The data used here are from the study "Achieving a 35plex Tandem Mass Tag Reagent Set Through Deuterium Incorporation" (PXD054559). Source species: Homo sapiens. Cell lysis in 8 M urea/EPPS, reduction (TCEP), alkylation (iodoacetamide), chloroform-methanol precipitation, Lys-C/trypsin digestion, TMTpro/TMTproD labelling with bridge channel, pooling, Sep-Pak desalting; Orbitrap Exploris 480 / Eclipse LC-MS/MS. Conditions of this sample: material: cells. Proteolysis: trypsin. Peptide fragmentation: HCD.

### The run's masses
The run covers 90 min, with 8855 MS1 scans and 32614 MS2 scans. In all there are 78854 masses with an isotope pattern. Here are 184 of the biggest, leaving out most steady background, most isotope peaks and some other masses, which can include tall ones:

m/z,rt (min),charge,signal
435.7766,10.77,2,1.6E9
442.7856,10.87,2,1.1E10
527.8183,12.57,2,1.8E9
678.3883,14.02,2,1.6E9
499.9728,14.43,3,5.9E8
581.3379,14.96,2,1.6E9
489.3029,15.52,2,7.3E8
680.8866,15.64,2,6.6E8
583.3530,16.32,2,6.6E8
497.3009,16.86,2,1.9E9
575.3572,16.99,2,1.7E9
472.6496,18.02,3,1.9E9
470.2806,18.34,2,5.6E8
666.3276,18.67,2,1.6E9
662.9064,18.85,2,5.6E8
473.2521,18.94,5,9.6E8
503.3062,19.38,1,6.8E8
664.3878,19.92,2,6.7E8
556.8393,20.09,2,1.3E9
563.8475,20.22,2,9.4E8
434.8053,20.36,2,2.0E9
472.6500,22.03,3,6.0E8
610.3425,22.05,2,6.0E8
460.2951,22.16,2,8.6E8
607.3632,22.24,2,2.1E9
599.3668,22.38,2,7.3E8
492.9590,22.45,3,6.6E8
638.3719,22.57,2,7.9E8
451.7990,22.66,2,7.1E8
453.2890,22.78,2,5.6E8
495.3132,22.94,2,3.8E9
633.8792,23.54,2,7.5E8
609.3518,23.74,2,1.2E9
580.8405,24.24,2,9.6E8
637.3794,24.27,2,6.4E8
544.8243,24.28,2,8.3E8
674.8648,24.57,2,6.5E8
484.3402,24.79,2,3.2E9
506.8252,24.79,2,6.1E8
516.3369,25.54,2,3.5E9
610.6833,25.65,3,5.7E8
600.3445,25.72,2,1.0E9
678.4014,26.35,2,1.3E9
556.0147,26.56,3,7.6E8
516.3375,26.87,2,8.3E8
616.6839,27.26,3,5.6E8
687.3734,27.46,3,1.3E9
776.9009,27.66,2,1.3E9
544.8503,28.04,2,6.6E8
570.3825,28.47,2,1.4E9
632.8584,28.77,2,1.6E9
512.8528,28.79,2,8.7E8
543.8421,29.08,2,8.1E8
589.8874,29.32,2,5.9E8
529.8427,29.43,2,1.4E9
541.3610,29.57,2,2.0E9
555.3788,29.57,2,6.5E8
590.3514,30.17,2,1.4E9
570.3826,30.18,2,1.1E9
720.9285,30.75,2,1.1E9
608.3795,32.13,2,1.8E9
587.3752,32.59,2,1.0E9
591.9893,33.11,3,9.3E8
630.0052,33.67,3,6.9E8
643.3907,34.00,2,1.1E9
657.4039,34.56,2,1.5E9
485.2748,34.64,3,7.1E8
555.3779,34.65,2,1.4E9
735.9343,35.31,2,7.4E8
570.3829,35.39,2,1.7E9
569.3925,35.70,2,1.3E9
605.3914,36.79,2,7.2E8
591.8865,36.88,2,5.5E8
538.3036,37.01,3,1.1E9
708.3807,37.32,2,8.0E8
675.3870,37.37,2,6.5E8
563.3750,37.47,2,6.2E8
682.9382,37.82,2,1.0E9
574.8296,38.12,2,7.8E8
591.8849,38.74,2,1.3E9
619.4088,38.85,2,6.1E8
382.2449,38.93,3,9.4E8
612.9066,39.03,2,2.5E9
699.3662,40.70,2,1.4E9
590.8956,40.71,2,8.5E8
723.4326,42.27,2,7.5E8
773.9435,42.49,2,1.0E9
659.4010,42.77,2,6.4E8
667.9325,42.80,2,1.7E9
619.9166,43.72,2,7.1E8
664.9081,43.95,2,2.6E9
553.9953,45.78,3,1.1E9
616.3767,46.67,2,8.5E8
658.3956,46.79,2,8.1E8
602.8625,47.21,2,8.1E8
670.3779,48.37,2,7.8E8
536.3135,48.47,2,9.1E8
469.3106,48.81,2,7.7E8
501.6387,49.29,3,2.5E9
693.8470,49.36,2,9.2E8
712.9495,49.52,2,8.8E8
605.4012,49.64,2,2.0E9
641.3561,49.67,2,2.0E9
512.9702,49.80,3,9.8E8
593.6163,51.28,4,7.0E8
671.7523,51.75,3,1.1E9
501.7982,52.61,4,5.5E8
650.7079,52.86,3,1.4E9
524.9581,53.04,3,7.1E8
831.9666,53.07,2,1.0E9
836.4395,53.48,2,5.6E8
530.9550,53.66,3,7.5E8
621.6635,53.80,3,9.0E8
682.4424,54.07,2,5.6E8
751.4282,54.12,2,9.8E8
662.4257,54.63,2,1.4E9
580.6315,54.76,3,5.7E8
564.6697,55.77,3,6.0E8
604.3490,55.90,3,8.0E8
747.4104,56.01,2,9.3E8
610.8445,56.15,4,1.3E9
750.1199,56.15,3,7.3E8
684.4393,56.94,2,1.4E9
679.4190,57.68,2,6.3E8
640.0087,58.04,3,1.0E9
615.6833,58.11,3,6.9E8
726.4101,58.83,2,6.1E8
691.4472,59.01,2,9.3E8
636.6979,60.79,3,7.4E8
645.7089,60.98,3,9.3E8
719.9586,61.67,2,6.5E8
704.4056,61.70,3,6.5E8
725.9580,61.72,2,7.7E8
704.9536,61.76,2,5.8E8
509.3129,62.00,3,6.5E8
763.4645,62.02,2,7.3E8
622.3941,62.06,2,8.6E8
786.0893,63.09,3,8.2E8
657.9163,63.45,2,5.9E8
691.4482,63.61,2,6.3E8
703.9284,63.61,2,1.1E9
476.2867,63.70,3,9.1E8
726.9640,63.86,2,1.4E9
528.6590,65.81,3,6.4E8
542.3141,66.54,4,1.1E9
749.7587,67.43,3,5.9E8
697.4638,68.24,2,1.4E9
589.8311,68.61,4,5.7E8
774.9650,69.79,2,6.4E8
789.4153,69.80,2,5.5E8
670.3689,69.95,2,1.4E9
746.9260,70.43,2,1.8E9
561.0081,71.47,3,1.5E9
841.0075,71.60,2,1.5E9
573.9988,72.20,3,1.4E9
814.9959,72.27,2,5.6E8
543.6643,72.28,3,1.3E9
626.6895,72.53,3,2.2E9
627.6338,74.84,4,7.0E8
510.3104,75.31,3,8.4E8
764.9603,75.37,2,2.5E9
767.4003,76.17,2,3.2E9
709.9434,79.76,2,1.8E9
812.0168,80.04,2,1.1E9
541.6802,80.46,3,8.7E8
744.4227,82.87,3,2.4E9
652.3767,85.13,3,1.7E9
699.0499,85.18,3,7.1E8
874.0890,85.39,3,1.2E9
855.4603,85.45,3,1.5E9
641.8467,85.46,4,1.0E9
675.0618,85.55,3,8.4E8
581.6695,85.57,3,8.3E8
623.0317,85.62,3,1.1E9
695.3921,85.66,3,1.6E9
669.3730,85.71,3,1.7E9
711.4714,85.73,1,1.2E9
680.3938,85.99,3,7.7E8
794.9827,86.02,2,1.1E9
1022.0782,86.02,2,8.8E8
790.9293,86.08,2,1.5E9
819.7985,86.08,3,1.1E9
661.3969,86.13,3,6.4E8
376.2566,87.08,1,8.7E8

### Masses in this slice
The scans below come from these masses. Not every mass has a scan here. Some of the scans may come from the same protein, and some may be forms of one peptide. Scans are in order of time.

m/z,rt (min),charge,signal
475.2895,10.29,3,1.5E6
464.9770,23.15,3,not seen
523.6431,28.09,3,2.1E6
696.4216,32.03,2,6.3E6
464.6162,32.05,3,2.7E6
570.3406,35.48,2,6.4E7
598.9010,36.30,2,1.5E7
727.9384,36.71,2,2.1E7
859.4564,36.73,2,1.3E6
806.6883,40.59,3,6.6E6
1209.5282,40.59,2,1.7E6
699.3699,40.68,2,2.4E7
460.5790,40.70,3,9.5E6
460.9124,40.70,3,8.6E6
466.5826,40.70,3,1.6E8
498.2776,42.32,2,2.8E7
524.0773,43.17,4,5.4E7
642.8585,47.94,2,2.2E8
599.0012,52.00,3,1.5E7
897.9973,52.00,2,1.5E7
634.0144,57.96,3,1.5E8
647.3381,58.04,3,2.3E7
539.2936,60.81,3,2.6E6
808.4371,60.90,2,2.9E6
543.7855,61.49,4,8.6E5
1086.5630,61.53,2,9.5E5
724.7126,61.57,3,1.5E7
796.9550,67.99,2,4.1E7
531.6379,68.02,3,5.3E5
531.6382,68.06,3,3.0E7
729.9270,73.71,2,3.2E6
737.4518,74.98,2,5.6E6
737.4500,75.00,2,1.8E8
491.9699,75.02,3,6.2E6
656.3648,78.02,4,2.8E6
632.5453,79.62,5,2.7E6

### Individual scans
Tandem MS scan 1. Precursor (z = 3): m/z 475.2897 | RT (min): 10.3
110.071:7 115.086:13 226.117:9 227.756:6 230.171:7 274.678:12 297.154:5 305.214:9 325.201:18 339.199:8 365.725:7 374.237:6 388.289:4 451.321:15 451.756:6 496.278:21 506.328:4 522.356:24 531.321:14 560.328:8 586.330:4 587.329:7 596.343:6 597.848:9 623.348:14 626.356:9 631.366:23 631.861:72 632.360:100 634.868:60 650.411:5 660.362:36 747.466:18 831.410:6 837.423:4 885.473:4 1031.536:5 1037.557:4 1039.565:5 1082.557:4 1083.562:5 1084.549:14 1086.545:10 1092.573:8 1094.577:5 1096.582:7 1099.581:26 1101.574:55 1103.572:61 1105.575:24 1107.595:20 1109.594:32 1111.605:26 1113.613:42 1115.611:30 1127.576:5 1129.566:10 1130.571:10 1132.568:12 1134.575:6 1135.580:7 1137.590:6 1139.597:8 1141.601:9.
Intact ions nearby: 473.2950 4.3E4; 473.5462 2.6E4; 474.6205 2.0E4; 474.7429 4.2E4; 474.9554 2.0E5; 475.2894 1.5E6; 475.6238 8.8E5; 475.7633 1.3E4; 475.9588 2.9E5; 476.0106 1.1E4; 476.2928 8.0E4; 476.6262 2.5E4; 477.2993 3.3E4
Best candidate: [TMTpro]-SREPQAK[TMTpro] (80%)
Interpreted peaks: b2^2 (274.678) | whole tag (305.214) | b3^2 (339.199) | y4-17^2 (365.725) | y4^2 (374.237) | y1 (451.321) | b5^2 (451.756) | y2 (522.356) | b2-17 (531.321) | y3 (650.411) | b3-17 (660.362) | y4 (747.466) | b5-17 (885.473)

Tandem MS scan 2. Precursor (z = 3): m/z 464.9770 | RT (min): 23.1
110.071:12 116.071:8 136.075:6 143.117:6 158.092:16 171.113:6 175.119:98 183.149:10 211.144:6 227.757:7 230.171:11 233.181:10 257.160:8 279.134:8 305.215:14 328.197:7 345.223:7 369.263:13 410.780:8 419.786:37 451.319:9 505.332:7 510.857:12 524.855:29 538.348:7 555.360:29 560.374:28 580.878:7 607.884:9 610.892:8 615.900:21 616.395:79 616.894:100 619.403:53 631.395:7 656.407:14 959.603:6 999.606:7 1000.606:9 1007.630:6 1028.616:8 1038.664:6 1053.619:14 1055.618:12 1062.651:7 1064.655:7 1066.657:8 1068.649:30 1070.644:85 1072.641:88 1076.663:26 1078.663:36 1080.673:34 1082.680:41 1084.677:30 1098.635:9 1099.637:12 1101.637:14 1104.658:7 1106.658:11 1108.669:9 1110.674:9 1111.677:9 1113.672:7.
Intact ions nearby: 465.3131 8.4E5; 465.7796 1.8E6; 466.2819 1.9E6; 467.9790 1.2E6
Best candidate: [TMTpro]-K[TMTpro]TPIAVR (98%)
Interpreted peaks: y1-17 (158.092) | y1 (175.119) | y2-17 (257.160) | whole tag (305.215) | y3-17 (328.197) | y3 (345.223) | b1^2 (369.263) | b2-18^2 (410.780) | b2^2 (419.786) | b4^2 (524.855) | y5 (555.360) | b5^2 (560.374) | y6 (656.407)

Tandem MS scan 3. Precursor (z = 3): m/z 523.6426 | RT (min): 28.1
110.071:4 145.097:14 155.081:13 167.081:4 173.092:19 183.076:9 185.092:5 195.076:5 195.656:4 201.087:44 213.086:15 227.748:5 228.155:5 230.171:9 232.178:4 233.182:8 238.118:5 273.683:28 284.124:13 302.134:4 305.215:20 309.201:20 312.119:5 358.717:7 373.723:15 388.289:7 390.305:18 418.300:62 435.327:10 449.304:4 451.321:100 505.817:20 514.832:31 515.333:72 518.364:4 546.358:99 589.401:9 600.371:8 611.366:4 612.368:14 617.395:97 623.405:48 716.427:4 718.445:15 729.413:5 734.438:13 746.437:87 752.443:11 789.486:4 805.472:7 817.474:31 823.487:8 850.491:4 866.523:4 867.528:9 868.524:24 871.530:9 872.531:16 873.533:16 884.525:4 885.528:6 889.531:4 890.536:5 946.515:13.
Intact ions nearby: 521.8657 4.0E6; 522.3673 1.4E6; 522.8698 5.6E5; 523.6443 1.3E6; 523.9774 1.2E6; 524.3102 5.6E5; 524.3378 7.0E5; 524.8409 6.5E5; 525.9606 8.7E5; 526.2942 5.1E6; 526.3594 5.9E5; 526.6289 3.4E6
Best candidate: [TMTpro]-LQAEAETAK[TMTpro] (99%)
Interpreted peaks: TA-28 internal (145.097) | TA-18 internal (155.081) | TA internal (173.092) | AE-18 internal (183.076) | AE internal (201.087) | AET-18 internal (284.124) | AET internal (302.134) | whole tag (305.215) | a1 (390.305) | b1 (418.300) | y1 (451.321) | a2 (518.364) | b2 (546.358) | a3 (589.401) | b3-17 (600.371) | b3 (617.395) | y3 (623.405) | a4 (718.445) | b4-17 (729.413) | y4-18 (734.438) | b4 (746.437) | y4 (752.443) | y5-18 (805.472) | b5 (817.474) | y5 (823.487) | b6 (946.515)

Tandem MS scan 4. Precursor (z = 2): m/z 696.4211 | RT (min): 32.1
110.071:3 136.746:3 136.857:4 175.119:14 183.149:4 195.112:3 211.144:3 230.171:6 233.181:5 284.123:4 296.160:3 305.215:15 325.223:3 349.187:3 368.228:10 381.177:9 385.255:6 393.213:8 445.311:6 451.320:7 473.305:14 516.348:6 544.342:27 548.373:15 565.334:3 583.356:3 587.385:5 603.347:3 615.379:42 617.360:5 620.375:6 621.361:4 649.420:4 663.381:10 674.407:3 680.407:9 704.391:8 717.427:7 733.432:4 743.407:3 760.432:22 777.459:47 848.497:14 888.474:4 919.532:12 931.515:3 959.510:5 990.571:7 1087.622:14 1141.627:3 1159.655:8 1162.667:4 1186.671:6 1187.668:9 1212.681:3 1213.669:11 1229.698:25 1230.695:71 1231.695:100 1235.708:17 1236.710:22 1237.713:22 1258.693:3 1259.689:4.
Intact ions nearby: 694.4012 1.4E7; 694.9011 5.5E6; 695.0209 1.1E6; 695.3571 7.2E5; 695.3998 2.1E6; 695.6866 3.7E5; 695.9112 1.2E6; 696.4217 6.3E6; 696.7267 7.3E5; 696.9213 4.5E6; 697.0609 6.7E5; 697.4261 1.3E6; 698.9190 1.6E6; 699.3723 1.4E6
Best candidate: [TMTpro]-PAAAPPPTPLR (99%)
Interpreted peaks: y1 (175.119) | PPT internal (296.160) | whole tag (305.215) | y3-17 (368.228) | y3 (385.255) | PPPT internal (393.213) | a2 (445.311) | b2 (473.305) | a3 (516.348) | b3 (544.342) | y5 (583.356) | a4 (587.385) | PPPTPL internal (603.347) | b4 (615.379) | y6-17 (663.381) | y6 (680.407) | y7-17 (760.432) | y7 (777.459) | y8 (848.497) | y9 (919.532) | y10 (990.571)

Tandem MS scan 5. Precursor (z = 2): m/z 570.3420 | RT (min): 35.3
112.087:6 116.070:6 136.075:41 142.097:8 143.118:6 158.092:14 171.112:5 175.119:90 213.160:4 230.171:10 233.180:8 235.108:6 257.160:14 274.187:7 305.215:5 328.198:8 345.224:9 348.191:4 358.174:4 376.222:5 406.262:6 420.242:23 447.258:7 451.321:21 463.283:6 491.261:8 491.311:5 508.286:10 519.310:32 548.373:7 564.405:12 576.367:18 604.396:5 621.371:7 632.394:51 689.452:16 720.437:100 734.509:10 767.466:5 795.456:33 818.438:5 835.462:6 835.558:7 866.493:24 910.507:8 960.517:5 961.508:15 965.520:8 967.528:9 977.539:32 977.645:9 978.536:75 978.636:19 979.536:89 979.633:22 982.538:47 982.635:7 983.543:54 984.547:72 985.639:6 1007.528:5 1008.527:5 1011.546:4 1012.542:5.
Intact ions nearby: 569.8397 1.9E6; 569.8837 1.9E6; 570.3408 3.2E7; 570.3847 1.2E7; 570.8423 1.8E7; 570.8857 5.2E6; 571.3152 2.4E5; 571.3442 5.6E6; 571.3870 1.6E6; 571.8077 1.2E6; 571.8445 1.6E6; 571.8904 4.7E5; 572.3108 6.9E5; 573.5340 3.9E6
Best candidate: [TMTpro]-DVIYAVR (99%)
Interpreted peaks: imm R-17 (112.087) | imm Y (136.075) | AV-28 internal (143.118) | y1-17 (158.092) | AV internal (171.112) | y1 (175.119) | VI internal (213.160) | YA internal (235.108) | y2-17 (257.160) | y2 (274.187) | whole tag (305.215) | y3-17 (328.198) | y3 (345.224) | IYA internal (348.191) | VIY internal (376.222) | b1 (420.242) | VIYA internal (447.258) | y4-17 (491.261) | a2 (491.311) | y4 (508.286) | b2 (519.310) | a3 (604.396) | y5 (621.371) | b3 (632.394) | y6 (720.437) | a4 (767.466) | b4 (795.456) | b5 (866.493)

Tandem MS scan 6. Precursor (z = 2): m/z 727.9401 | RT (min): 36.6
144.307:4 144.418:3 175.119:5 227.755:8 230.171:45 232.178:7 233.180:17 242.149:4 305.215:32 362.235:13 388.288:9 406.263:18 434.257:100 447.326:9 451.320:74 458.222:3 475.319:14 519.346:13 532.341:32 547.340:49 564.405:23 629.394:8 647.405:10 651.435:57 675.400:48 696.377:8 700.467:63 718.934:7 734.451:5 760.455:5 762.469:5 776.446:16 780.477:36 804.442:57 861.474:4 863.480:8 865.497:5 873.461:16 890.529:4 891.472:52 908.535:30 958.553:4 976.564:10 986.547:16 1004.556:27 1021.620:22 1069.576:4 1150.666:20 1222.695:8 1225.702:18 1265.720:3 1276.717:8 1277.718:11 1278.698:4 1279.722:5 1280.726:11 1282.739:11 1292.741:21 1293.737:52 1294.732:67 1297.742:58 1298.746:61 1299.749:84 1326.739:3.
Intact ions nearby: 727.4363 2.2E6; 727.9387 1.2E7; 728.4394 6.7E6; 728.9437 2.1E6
Best candidate: [TMTpro]-EIQESLK[TMTpro] (99%)
Interpreted peaks: IQ internal (242.149) | whole tag (305.215) | a1 (406.263) | b1 (434.257) | y1 (451.320) | IQES internal (458.222) | a2 (519.346) | b2 (547.340) | y2 (564.405) | a3 (647.405) | y3 (651.435) | b3 (675.400) | p-18^2 (718.934) | y4-18 (762.469) | a4 (776.446) | y4 (780.477) | b4 (804.442) | a5 (863.480) | b5-18 (873.461) | y5-18 (890.529) | b5 (891.472) | y5 (908.535) | a6 (976.564) | b6-18 (986.547) | b6 (1004.556) | y6 (1021.620)

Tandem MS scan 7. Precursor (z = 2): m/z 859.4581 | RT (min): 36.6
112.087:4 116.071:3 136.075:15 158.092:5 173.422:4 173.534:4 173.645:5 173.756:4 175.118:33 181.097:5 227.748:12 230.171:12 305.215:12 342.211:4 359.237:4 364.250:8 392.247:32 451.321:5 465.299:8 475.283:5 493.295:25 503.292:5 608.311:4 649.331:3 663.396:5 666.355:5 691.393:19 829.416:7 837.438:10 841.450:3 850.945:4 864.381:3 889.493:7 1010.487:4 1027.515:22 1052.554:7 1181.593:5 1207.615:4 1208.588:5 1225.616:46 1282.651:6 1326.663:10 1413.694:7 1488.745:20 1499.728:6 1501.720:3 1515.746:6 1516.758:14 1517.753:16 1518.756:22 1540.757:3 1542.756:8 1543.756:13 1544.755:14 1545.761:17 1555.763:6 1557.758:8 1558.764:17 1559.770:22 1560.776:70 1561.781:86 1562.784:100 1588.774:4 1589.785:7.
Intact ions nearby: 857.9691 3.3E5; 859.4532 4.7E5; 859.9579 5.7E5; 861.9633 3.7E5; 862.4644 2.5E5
Best candidate: [TMTpro]-STPTPTYYGSLAR (99%)
Interpreted peaks: imm R-17 (112.087) | imm Y (136.075) | y1-17 (158.092) | y1 (175.118) | whole tag (305.215) | y3-17 (342.211) | y3 (359.237) | a1 (364.250) | b1 (392.247) | a2 (465.299) | b2-18 (475.283) | b2 (493.295) | y5 (503.292) | y6-17 (649.331) | a4 (663.396) | y6 (666.355) | b4 (691.393) | y7 (829.416) | p-17^2 (850.945) | b6 (889.493) | y9-17 (1010.487) | y9 (1027.515) | b7 (1052.554) | y11-18 (1207.615) | y11-17 (1208.588) | y11 (1225.616) | y12 (1326.663)

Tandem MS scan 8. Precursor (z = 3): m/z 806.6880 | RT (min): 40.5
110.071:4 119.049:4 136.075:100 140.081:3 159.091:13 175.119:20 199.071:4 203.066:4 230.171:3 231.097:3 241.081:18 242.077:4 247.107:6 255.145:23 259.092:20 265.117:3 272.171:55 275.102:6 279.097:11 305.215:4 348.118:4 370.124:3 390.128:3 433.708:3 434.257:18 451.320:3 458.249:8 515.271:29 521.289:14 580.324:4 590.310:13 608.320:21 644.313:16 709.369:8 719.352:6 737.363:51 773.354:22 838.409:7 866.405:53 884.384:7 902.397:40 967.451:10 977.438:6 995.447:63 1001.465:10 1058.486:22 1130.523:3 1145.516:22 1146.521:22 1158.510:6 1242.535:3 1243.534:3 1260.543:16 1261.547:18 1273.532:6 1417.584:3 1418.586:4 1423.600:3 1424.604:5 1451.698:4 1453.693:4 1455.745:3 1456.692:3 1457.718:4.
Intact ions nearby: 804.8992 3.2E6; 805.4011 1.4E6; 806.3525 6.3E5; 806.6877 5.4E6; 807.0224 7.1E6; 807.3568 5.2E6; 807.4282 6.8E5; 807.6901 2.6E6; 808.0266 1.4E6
Best candidate: [TMTpro]-ESSEEEYDSGVEEEGWPR (99%)
Interpreted peaks: imm Y (136.075) | imm W (159.091) | y1 (175.119) | DS internal (203.066) | EE-28 internal (231.097) | EE-18 internal (241.081) | y2-17 (255.145) | EE internal (259.092) | y2 (272.171) | YD internal (279.097) | whole tag (305.215) | b1 (434.257) | y3 (458.249) | y4 (515.271) | b2 (521.289) | a3 (580.324) | b3-18 (590.310) | b3 (608.320) | y5 (644.313) | a4 (709.369) | b4-18 (719.352) | b4 (737.363) | y6 (773.354) | a5 (838.409) | b5 (866.405) | y7-18 (884.384) | y7 (902.397) | a6 (967.451) | b6-18 (977.438) | b6 (995.447) | y8 (1001.465) | y9 (1058.486) | y10 (1145.516) | y10 M+1 (1146.521) | b7 (1158.510) | y11-18 (1242.535) | y11-18 M+1 (1243.534) | y11 (1260.543) | y11 M+1 (1261.547) | b8 (1273.532) | b10 (1417.584) | b10 M+1 (1418.586) | y12 (1423.600) | y12 M+1 (1424.604)

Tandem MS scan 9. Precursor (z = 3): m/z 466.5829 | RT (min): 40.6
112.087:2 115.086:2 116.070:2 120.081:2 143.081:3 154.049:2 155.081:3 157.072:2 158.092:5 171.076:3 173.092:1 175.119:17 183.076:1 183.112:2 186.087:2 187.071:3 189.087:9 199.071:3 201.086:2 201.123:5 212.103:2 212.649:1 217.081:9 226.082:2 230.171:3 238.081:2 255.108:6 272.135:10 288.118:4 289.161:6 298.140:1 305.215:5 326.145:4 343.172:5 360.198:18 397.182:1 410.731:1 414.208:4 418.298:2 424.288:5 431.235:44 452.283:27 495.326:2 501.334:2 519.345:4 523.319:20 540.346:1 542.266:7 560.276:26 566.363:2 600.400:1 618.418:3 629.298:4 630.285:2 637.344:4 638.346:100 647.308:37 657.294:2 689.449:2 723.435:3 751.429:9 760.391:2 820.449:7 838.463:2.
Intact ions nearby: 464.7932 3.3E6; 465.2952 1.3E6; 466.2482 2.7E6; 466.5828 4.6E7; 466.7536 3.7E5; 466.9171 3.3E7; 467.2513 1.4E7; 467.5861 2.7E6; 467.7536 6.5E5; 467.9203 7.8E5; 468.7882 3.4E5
Best candidate: [TMTpro]-FADLSEAANR (99%)
Interpreted peaks: imm R-17 (112.087) | AA-28 internal (115.086) | imm F (120.081) | AA internal (143.081) | y1-17 (158.092) | EA-28 internal (173.092) | y1 (175.119) | EA-18 internal (183.076) | LS-18 internal (183.112) | AN internal (186.087) | AD internal (187.071) | SE-28 internal (189.087) | SE-18 internal (199.071) | EA internal (201.086) | LS internal (201.123) | SE internal (217.081) | y2-17 (272.135) | SEA internal (288.118) | y2 (289.161) | whole tag (305.215) | y3-17 (343.172) | y3 (360.198) | y4-17 (414.208) | a1 (424.288) | y4 (431.235) | b1 (452.283) | a2 (495.326) | b2 (523.319) | y5-18 (542.266) | y5 (560.276) | y6-18 (629.298) | y6-17 (630.285) | b3 (638.346) | y6 (647.308) | a4 (723.435) | b4 (751.429) | y7 (760.391) | b5-18 (820.449) | b5 (838.463)

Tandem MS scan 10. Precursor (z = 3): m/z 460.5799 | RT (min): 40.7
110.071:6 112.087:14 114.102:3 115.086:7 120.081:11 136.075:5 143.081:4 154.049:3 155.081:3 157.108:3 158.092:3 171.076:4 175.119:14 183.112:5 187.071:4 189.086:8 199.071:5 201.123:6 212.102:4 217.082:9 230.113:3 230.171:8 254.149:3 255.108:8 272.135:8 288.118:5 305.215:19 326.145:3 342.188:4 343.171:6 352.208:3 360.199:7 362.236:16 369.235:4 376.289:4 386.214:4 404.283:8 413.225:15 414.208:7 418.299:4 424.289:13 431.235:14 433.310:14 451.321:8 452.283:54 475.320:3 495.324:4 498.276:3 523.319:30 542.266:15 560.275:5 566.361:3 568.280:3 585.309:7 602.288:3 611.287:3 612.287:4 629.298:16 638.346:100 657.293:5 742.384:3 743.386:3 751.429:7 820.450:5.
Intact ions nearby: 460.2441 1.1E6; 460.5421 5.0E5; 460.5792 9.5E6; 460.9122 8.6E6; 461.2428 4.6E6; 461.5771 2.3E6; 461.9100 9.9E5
Compared with scan 9, the neutral mass is about 18.01 Da lighter. Shared peaks include that scan's b1, b2, b3, b4, y1, y3, y4 and y5. Shifted by that mass: that scan's b5 to 820.450, y6 to 629.298, y7 to 742.384.
Best candidate: [TMTpro]-FADLS[Dehydrated]EAANR (75%); [TMTpro]-FADLSE[Dehydrated]AANR (10%)
Localization is not certain.
Interpreted peaks (first sequence): imm R-17 (112.087) | AA-28 internal (115.086) | imm F (120.081) | AA internal (143.081) | y1-18 (157.108) | y1-17 (158.092) | S[Dehydrated]E-28 internal (171.076) | y1 (175.119) | LS[Dehydrated] internal (183.112) | AD internal (187.071) | S[Dehydrated]E internal (199.071) | y2-17 (272.135) | whole tag (305.215) | y3-18 (342.188) | y3-17 (343.171) | y3 (360.199) | y4-18 (413.225) | y4-17 (414.208) | a1 (424.289) | y4 (431.235) | b1 (452.283) | a2 (495.324) | b2 (523.319) | y5-18 (542.266) | y5 (560.275) | y6-18 (611.287) | y6 (629.298) | b3 (638.346) | y7 (742.384) | b4 (751.429) | b5 (820.450)

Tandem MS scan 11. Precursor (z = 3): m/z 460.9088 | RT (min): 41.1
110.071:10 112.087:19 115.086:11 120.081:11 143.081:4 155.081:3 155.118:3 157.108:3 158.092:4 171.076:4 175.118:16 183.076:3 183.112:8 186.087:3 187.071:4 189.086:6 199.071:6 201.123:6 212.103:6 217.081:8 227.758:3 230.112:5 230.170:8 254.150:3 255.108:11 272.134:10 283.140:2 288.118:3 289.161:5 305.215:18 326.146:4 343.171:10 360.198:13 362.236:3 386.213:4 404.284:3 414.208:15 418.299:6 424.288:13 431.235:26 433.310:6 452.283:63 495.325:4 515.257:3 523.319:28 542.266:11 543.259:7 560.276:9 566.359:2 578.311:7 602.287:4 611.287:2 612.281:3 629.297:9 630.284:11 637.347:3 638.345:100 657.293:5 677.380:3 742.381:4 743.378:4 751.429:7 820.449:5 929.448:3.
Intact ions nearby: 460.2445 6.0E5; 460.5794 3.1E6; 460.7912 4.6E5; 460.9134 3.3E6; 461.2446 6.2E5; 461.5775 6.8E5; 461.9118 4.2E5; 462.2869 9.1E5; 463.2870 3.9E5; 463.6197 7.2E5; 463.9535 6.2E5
Best candidate: none found

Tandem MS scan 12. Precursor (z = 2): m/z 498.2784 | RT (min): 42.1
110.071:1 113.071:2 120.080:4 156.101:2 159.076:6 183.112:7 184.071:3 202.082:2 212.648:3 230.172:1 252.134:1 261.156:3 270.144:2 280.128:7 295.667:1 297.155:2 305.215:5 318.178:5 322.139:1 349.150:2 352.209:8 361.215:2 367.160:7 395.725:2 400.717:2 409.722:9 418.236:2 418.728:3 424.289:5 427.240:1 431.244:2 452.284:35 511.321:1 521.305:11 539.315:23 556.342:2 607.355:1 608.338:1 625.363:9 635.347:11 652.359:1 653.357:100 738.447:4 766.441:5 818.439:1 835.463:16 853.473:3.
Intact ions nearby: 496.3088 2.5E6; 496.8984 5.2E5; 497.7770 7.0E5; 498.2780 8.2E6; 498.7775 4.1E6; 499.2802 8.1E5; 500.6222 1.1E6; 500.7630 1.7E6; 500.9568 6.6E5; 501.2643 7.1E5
Best candidate: no reliable match

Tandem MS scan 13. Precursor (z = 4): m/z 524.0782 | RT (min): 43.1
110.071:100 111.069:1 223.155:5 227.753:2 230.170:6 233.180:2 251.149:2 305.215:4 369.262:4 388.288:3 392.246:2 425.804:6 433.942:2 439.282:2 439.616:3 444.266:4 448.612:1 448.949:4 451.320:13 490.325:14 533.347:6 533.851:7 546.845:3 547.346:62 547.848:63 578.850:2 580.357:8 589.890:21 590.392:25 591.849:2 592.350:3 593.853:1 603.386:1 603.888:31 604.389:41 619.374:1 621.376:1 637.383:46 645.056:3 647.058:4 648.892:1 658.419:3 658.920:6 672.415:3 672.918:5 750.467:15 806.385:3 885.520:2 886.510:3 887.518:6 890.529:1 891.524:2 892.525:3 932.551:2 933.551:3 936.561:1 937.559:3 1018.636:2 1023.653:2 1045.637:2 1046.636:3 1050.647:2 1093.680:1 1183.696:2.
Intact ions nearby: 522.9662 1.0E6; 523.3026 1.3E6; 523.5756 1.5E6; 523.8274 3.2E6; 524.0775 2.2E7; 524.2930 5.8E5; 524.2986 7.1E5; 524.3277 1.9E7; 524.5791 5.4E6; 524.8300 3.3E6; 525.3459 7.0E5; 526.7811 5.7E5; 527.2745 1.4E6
Best candidate: [TMTpro]-K[TMTpro]IENIHIGEK[TMTpro] (99%)
Interpreted peaks: imm H (110.071) | IH-28 internal (223.155) | IH internal (251.149) | whole tag (305.215) | b1^2 (369.262) | b2^2 (425.804) | y5^2 (444.266) | b6^3 (448.612) | y1 (451.320) | b3^2 (490.325) | b4^2 (547.346) | b4^2 M+1 (547.848) | y2 (580.357) | b5^2 (603.888) | b5^2 M+1 (604.389) | y3-18 (619.374) | y3 (637.383) | b6^2 (672.415) | b6^2 M+1 (672.918) | y4 (750.467) | y5 (887.518) | b4 (1093.680)

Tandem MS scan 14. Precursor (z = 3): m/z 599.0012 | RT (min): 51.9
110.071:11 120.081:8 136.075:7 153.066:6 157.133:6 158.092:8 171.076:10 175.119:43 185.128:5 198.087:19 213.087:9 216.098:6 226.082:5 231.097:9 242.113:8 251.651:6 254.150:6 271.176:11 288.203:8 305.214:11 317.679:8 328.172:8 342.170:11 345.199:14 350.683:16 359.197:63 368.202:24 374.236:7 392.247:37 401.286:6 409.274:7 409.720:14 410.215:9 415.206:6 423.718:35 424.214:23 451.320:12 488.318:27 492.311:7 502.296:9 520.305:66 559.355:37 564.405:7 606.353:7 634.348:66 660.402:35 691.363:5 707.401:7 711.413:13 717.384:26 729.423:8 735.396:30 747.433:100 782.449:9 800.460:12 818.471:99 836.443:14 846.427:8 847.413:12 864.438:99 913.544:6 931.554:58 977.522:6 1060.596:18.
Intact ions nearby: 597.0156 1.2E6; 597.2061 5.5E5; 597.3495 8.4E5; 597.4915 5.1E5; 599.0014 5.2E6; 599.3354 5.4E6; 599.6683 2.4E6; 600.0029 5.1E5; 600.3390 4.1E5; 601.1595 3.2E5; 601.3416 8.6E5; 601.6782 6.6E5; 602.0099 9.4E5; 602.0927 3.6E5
Best candidate: [TMTpro]-SQNTELASTASLLR (99%)
Interpreted peaks: LA-28 internal (157.133) | y1-17 (158.092) | y1 (175.119) | LA internal (185.128) | NT-18 internal (198.087) | TE-18 internal (213.087) | NT internal (216.098) | TE internal (231.097) | y2-17 (271.176) | y2 (288.203) | whole tag (305.214) | b1 (392.247) | y3 (401.286) | y4 (488.318) | a2 (492.311) | b2-18 (502.296) | b2 (520.305) | y5 (559.355) | a3 (606.353) | b3 (634.348) | y6 (660.402) | a4 (707.401) | b4-18 (717.384) | y7-18 (729.423) | b4 (735.396) | y7 (747.433) | y8-18 (800.460) | y8 (818.471) | a5 (836.443) | b5-18 (846.427) | b5-17 (847.413) | b5 (864.438) | y9-18 (913.544) | y9 (931.554) | b6 (977.522) | y10 (1060.596)

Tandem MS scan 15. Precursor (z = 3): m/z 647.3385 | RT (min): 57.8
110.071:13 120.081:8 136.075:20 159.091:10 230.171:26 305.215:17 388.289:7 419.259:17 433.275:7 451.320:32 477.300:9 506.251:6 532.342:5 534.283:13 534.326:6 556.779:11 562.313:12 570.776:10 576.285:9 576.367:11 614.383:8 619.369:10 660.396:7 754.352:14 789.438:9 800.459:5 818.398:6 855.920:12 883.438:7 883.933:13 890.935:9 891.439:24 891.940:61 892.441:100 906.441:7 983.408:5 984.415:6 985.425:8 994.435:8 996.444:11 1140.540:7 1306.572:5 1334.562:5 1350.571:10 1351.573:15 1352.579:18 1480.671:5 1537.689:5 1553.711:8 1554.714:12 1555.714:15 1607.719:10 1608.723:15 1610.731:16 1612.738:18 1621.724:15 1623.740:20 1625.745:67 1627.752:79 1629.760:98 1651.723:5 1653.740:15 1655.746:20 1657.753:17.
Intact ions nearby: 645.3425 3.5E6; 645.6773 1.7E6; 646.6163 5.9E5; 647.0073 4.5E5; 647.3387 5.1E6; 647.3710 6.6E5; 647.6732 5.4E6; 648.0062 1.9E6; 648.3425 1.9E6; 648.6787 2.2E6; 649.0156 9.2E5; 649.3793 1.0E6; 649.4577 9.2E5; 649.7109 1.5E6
Best candidate: [TMTpro]-NLQEAEEWYK[TMTpro] with a sodium ion in place of a proton (+21.982 Da) (unlocalised) (40%)
Interpreted peaks: imm Y (136.075) | imm W (159.091) | whole tag (305.215) | b1 (419.259) | y1 (451.320) | b2 (532.342) | y6^2 (576.285) | y2 (614.383) | b3 (660.396) | b4 (789.438) | y3 (800.459) | b7 (1140.540)

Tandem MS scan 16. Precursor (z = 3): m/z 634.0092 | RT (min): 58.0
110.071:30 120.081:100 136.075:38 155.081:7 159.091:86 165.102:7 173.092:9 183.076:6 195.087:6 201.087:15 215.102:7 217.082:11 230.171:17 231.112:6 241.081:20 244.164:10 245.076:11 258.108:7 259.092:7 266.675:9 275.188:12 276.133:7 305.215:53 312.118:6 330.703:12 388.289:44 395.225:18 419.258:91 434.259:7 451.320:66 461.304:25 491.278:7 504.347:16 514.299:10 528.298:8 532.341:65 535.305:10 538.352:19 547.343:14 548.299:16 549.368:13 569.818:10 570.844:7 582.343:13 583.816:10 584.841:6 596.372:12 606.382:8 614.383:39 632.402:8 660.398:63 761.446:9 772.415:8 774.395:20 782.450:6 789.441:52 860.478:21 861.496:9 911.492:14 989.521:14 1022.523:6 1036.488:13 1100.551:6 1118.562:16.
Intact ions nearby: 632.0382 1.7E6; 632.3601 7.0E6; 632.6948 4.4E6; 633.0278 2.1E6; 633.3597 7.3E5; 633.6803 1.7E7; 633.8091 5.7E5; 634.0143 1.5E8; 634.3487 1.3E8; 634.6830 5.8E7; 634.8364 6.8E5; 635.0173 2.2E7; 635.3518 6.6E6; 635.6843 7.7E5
Best candidate: none found

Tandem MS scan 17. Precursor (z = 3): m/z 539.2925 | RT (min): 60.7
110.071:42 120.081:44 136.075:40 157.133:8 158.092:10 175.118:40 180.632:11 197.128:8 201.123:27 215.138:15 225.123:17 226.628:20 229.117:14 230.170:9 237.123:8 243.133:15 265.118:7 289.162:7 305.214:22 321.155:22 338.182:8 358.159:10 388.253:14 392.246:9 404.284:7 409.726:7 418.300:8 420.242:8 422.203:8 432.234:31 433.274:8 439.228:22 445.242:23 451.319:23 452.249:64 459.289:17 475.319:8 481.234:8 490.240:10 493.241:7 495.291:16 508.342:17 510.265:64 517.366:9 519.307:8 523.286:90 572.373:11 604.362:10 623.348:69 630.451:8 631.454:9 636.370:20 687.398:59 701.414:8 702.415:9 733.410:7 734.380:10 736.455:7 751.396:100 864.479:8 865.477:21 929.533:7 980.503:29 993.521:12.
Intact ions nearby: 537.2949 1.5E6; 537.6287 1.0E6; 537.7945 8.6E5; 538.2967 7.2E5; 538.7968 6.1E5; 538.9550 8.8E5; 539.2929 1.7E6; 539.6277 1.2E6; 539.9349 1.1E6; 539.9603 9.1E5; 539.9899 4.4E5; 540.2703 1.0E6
Best candidate: [TMTpro]-M[Oxidation]ALDIEIATYR (99%)
Interpreted peaks: imm Y (136.075) | y1-17 (158.092) | y1 (175.118) | LD-28 internal (201.123) | IE-28 internal (215.138) | IE-18 internal (225.123) | LD internal (229.117) | TY-28 internal (237.123) | IE internal (243.133) | TY internal (265.118) | whole tag (305.214) | y2-17 (321.155) | y2 (338.182) | DIE internal (358.159) | y3-17 (422.203) | y3 (439.228) | b1 (452.249) | b2-64 (459.289) | y4-17 (493.241) | a2 (495.291) | y4 (510.265) | b2 (523.286) | b3-64 (572.373) | y5 (623.348) | b3 (636.370) | b4-64 (687.398) | y6-18 (734.380) | b4 (751.396) | b5 (864.479) | y7 (865.477) | y8 (980.503) | b6 (993.521)

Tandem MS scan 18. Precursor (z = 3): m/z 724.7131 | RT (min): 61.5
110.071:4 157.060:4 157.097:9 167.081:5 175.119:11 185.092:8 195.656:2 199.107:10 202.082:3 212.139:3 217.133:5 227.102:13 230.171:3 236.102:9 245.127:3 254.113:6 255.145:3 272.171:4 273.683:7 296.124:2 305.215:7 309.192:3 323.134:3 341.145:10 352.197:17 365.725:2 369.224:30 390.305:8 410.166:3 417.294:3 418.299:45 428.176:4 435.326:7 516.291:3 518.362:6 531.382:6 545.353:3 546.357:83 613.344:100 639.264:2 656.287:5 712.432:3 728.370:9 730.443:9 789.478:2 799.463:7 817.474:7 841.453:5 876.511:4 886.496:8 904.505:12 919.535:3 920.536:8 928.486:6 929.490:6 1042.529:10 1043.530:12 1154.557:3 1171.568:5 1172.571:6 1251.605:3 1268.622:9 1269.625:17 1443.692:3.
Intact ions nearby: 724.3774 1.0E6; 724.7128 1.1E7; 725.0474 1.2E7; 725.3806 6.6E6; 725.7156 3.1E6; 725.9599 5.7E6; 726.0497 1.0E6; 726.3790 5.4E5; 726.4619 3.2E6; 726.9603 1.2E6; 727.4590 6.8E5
Best candidate: [TMTpro]-LQPSSSPENSLDPFPPR (99%)
Interpreted peaks: PS-28 internal (157.097) | PS-18 internal (167.081) | y1 (175.119) | PS internal (185.092) | PE-28 internal (199.107) | NS internal (202.082) | PF-28 internal (217.133) | PE internal (227.102) | PF internal (245.127) | y2-17 (255.145) | y2 (272.171) | whole tag (305.215) | PEN-18 internal (323.134) | PEN internal (341.145) | y3-17 (352.197) | y3 (369.224) | a1 (390.305) | b1 (418.299) | SPEN internal (428.176) | y4 (516.291) | a2 (518.362) | b2 (546.357) | y5 (613.344) | PENSLD internal (656.287) | b4-18 (712.432) | y6 (728.370) | b4 (730.443) | a5 (789.478) | b5-18 (799.463) | b5 (817.474) | y7 (841.453) | a6 (876.511) | b6-18 (886.496) | b6 (904.505) | y8 (928.486) | y8 M+1 (929.490) | y9 (1042.529) | y9 M+1 (1043.530) | y10 (1171.568) | y10 M+1 (1172.571) | y11-17 (1251.605) | y11 (1268.622)

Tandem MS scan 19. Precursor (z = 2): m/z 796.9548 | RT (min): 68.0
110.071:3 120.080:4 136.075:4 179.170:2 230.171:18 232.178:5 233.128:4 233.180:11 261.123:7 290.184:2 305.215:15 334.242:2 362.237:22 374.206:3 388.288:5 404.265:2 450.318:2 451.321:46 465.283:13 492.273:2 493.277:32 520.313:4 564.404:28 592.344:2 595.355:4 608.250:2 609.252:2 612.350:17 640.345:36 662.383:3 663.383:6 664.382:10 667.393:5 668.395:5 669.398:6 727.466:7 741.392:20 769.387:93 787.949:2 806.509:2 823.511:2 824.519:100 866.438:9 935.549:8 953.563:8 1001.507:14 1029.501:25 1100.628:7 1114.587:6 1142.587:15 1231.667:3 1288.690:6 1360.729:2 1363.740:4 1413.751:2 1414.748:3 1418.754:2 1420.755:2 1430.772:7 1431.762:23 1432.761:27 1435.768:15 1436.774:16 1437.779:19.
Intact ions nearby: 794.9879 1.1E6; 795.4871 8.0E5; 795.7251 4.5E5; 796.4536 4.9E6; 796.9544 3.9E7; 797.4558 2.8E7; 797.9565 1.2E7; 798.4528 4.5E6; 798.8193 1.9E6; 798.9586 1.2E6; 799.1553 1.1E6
Best candidate: [TMTpro]-GMFEPYLK[TMTpro] (99%)
Interpreted peaks: imm F (120.080) | imm Y (136.075) | PY-28 internal (233.128) | PY internal (261.123) | whole tag (305.215) | a1 (334.242) | b1 (362.237) | PYL internal (374.206) | y1 (451.321) | a2 (465.283) | b2 (493.277) | y2 (564.404) | a3 (612.350) | b3 (640.345) | y3 (727.466) | a4 (741.392) | b4 (769.387) | p-18^2 (787.949) | y4-18 (806.509) | y4 (824.519) | b5 (866.438) | y5-18 (935.549) | y5 (953.563) | a6 (1001.507) | b6 (1029.501) | y6 (1100.628) | a7 (1114.587) | b7 (1142.587) | y7 (1231.667)

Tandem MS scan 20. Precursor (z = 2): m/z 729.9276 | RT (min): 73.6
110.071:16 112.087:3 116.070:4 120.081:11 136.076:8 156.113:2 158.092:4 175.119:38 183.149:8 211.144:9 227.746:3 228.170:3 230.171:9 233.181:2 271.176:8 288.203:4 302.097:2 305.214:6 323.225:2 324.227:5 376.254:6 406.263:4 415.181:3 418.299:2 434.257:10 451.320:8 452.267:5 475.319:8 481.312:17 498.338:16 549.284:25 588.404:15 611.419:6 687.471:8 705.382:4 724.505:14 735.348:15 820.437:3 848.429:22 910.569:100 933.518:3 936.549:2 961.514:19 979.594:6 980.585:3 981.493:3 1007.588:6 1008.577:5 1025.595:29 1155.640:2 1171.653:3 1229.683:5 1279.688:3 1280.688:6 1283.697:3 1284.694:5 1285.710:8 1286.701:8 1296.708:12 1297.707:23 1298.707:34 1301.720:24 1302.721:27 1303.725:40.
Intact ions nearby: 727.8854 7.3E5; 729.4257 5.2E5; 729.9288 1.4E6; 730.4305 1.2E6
Best candidate: [TMTpro]-EN[Deamidated]GELLPILR (99%)
Interpreted peaks: imm R-17 (112.087) | y1-17 (158.092) | y1 (175.119) | LP-28 internal (183.149) | LP internal (211.144) | y2-17 (271.176) | y2 (288.203) | N[Deamidated]GE internal (302.097) | whole tag (305.214) | LLP internal (324.227) | a1 (406.263) | N[Deamidated]GEL internal (415.181) | b1 (434.257) | y4-17 (481.312) | y4 (498.338) | b2 (549.284) | y5 (611.419) | y6 (724.505) | b4 (735.348) | a5 (820.437) | b5 (848.429) | y8 (910.569) | a6 (933.518) | b6 (961.514) | y9-18 (1007.588) | y9-17 (1008.577) | y9 (1025.595) | b8 (1171.653)

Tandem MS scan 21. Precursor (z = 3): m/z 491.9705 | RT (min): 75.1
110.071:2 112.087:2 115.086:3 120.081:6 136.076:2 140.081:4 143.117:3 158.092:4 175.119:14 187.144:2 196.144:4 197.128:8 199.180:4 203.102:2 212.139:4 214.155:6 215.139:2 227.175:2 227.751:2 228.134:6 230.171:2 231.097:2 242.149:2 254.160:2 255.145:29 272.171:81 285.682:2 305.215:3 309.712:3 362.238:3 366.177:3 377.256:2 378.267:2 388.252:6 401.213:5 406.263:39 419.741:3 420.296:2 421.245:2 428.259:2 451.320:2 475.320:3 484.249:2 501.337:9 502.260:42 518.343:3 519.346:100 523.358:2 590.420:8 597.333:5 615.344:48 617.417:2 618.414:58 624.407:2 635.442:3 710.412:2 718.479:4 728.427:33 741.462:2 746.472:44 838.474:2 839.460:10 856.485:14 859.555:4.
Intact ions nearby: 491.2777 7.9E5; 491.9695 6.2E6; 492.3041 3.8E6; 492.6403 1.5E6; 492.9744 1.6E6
Best candidate: [TMTpro]-TLVQILTEPR (99%)
Interpreted peaks: imm R-17 (112.087) | y1-17 (158.092) | y1 (175.119) | LT-28 internal (187.144) | LT-18 internal (197.128) | IL-28 internal (199.180) | TE-28 internal (203.102) | QI-28 internal (214.155) | LT internal (215.139) | IL internal (227.175) | VQ internal (228.134) | TE internal (231.097) | QI internal (242.149) | y2-18 (254.160) | y2-17 (255.145) | y2 (272.171) | whole tag (305.215) | a1 (378.267) | y3 (401.213) | b1 (406.263) | y7-18^2 (419.741) | y4-18 (484.249) | b2-18 (501.337) | y4 (502.260) | b2 (519.346) | a3 (590.420) | y5-18 (597.333) | y5 (615.344) | b3 (618.414) | y6-18 (710.412) | a4 (718.479) | y6 (728.427) | b4 (746.472) | y7-18 (838.474) | y7-17 (839.460) | y7 (856.485) | b5 (859.555)

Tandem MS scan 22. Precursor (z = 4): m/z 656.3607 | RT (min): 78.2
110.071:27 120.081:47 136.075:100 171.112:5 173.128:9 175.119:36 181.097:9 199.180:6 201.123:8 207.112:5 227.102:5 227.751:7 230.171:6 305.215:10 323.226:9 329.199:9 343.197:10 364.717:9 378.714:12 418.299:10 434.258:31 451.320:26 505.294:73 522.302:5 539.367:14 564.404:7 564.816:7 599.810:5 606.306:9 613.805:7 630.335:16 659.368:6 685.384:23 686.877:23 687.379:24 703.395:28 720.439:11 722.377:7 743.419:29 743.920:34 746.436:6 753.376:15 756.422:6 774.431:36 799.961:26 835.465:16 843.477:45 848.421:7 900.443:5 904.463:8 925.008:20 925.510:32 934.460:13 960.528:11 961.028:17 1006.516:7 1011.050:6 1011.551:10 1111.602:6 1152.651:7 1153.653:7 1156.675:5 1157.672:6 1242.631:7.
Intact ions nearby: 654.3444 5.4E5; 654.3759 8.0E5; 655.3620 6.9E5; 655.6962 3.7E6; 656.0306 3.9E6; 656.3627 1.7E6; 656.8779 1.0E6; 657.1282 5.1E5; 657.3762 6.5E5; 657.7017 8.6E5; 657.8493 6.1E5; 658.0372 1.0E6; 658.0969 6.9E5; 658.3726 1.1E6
Best candidate: [TMTpro]-EAPTAYSLLIMHRDVIYAVR (90%)
Interpreted peaks: imm H (110.071) | imm Y (136.075) | AV internal (171.112) | SL-28 internal (173.128) | y1 (175.119) | SL internal (201.123) | whole tag (305.215) | b1 (434.258) | b2 (505.294) | y9^2 (564.816) | y10^2 (630.335) | b4-18 (685.384) | y11^2 (686.877) | y11^2 M+1 (687.379) | b4 (703.395) | y6 (720.439) | y12^2 (743.419) | y12^2 M+1 (743.920) | a5 (746.436) | b5-18 (756.422) | b5 (774.431) | y13^2 (799.961) | y7 (835.465) | y14^2 (843.477) | y15^2 (925.008) | y15^2 M+1 (925.510) | y16^2 (960.528) | y16^2 M+1 (961.028) | b7-18 (1006.516) | y17^2 (1011.050) | y17^2 M+1 (1011.551) | y9-17 (1111.602) | y10-17 (1242.631)

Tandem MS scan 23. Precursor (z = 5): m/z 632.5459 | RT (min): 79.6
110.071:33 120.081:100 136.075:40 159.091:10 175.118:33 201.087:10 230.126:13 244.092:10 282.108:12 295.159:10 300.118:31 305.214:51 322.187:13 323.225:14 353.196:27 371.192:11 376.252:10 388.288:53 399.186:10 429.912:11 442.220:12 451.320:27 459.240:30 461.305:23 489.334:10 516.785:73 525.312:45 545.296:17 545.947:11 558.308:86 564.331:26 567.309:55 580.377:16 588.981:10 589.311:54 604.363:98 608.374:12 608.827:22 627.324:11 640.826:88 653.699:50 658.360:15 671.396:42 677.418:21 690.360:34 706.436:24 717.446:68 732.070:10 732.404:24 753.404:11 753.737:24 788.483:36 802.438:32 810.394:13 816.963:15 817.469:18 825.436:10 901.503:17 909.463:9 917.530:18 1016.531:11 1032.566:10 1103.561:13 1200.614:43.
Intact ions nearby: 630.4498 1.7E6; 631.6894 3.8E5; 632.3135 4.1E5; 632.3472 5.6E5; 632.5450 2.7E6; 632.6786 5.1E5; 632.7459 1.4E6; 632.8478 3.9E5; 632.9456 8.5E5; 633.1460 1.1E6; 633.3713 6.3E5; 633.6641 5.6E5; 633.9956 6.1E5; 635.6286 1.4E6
Best candidate: [TMTpro]-REDIVDTM[Oxidation]VFK[TMTpro]PSDVMLVHFR (99%)
Interpreted peaks: imm H (110.071) | imm F (120.081) | y1 (175.118) | y3^2 (230.126) | PSD-18 internal (282.108) | PSD internal (300.118) | whole tag (305.214) | y2 (322.187) | b3^2 (353.196) | PSDV internal (399.186) | y3-17 (442.220) | b6^2 (516.785) | y4 (558.308) | b7^2 (567.309) | FK[TMTpro] internal (580.377) | b8^2 (640.826) | b11^3 (653.699) | y5 (671.396) | b9^2 (690.360) | b14^3 (753.404) | b14^3 M+1 (753.737) | y6 (802.438) | y11^2 (816.963) | y11^2 M+1 (817.469) | y7 (901.503) | b5 (917.530) | y8 (1016.531) | b6 (1032.566) | y9 (1103.561) | y10 (1200.614)

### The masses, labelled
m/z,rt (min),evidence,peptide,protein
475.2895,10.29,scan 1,[TMTpro]-SREPQAK[TMTpro] (uncertain),-
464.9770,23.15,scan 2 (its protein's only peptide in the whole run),[TMTpro]-K[TMTpro]TPIAVR,CAT (rests on one peptide)
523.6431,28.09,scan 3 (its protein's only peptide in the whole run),[TMTpro]-LQAEAETAK[TMTpro],SAMD12 (rests on one peptide)
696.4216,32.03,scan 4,[TMTpro]-PAAAPPPTPLR,JUND
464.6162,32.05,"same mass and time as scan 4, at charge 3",[TMTpro]-PAAAPPPTPLR,JUND
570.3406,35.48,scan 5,[TMTpro]-DVIYAVR,PPAT
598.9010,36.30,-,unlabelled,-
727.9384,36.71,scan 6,[TMTpro]-EIQESLK[TMTpro],NES (or a close relative)
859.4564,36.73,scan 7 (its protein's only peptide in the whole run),[TMTpro]-STPTPTYYGSLAR,CEP164 (rests on one peptide)
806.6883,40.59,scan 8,[TMTpro]-ESSEEEYDSGVEEEGWPR,CLPX
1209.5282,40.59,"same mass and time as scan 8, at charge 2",[TMTpro]-ESSEEEYDSGVEEEGWPR,CLPX
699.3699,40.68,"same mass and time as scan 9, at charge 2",[TMTpro]-FADLSEAANR,VIM
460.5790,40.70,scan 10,[TMTpro]-FADLS[Dehydrated]EAANR (site uncertain),VIM
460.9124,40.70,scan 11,unlabelled,-
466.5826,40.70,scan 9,[TMTpro]-FADLSEAANR,VIM
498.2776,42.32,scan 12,unlabelled,-
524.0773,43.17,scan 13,[TMTpro]-K[TMTpro]IENIHIGEK[TMTpro],AP3B1
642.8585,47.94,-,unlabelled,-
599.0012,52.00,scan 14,[TMTpro]-SQNTELASTASLLR,JUND
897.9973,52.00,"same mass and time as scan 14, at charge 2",[TMTpro]-SQNTELASTASLLR,JUND
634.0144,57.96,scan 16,unlabelled,-
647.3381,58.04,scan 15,"[TMTpro]-NLQEAEEWYK[TMTpro] and a sodium ion in place of a proton (+21.982 Da), position not fixed by the fragments (only a guess)","VIM (or a close relative), if the peptide is right"
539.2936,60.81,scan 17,[TMTpro]-M[Oxidation]ALDIEIATYR,VIM (or a close relative)
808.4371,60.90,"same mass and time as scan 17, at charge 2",[TMTpro]-M[Oxidation]ALDIEIATYR,VIM (or a close relative)
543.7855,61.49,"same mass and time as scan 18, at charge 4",[TMTpro]-LQPSSSPENSLDPFPPR,ATXN2L
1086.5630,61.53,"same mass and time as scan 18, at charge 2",[TMTpro]-LQPSSSPENSLDPFPPR,ATXN2L
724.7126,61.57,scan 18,[TMTpro]-LQPSSSPENSLDPFPPR,ATXN2L
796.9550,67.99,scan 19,[TMTpro]-GMFEPYLK[TMTpro],AP3B1 (or a close relative)
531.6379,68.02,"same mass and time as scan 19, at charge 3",[TMTpro]-GMFEPYLK[TMTpro],AP3B1 (or a close relative)
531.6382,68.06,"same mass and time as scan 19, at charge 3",[TMTpro]-GMFEPYLK[TMTpro],AP3B1 (or a close relative)
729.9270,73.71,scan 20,[TMTpro]-EN[Deamidated]GELLPILR,GLRX3
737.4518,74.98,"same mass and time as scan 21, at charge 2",[TMTpro]-TLVQILTEPR,CLPX
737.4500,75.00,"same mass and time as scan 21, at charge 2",[TMTpro]-TLVQILTEPR,CLPX
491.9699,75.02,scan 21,[TMTpro]-TLVQILTEPR,CLPX
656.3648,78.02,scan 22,[TMTpro]-EAPTAYSLLIMHRDVIYAVR,PPAT
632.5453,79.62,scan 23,[TMTpro]-REDIVDTM[Oxidation]VFK[TMTpro]PSDVMLVHFR,ATXN2L

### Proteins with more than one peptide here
- Scans 4 and 14: 2 peptides of Transcription factor JunD (JUND, P17535). These scans cover residues 64-74 and 305-318 of its 347 residues.
- Scans 5 and 22: 2 peptides of Amidophosphoribosyltransferase (PPAT, Q06203). These scans cover residues 179-198 of its 517 residues.
- Scans 8 and 21: 2 peptides of ATP-dependent clpX-like chaperone, mitochondrial (CLPX, O76031). These scans cover residues 513-522 and 609-626 of its 633 residues.
- Scans 9, 10 and 17: 2 peptides of Vimentin (VIM, P08670). These scans cover residues 295-304 and 391-401 of its 466 residues. 1 of the peptides could also come from a close relative. Scan 15 may belong here too.
- Scans 13 and 19: 2 peptides of AP-3 complex subunit beta-1 (AP3B1, O00203). These scans cover residues 366-373 and 913-922 of its 1094 residues. 1 of the peptides could also come from a close relative.
- Scans 18 and 23: 2 peptides of Ataxin-2-like protein (ATXN2L, Q8WWM7). These scans cover residues 176-196 and 554-570 of its 1075 residues.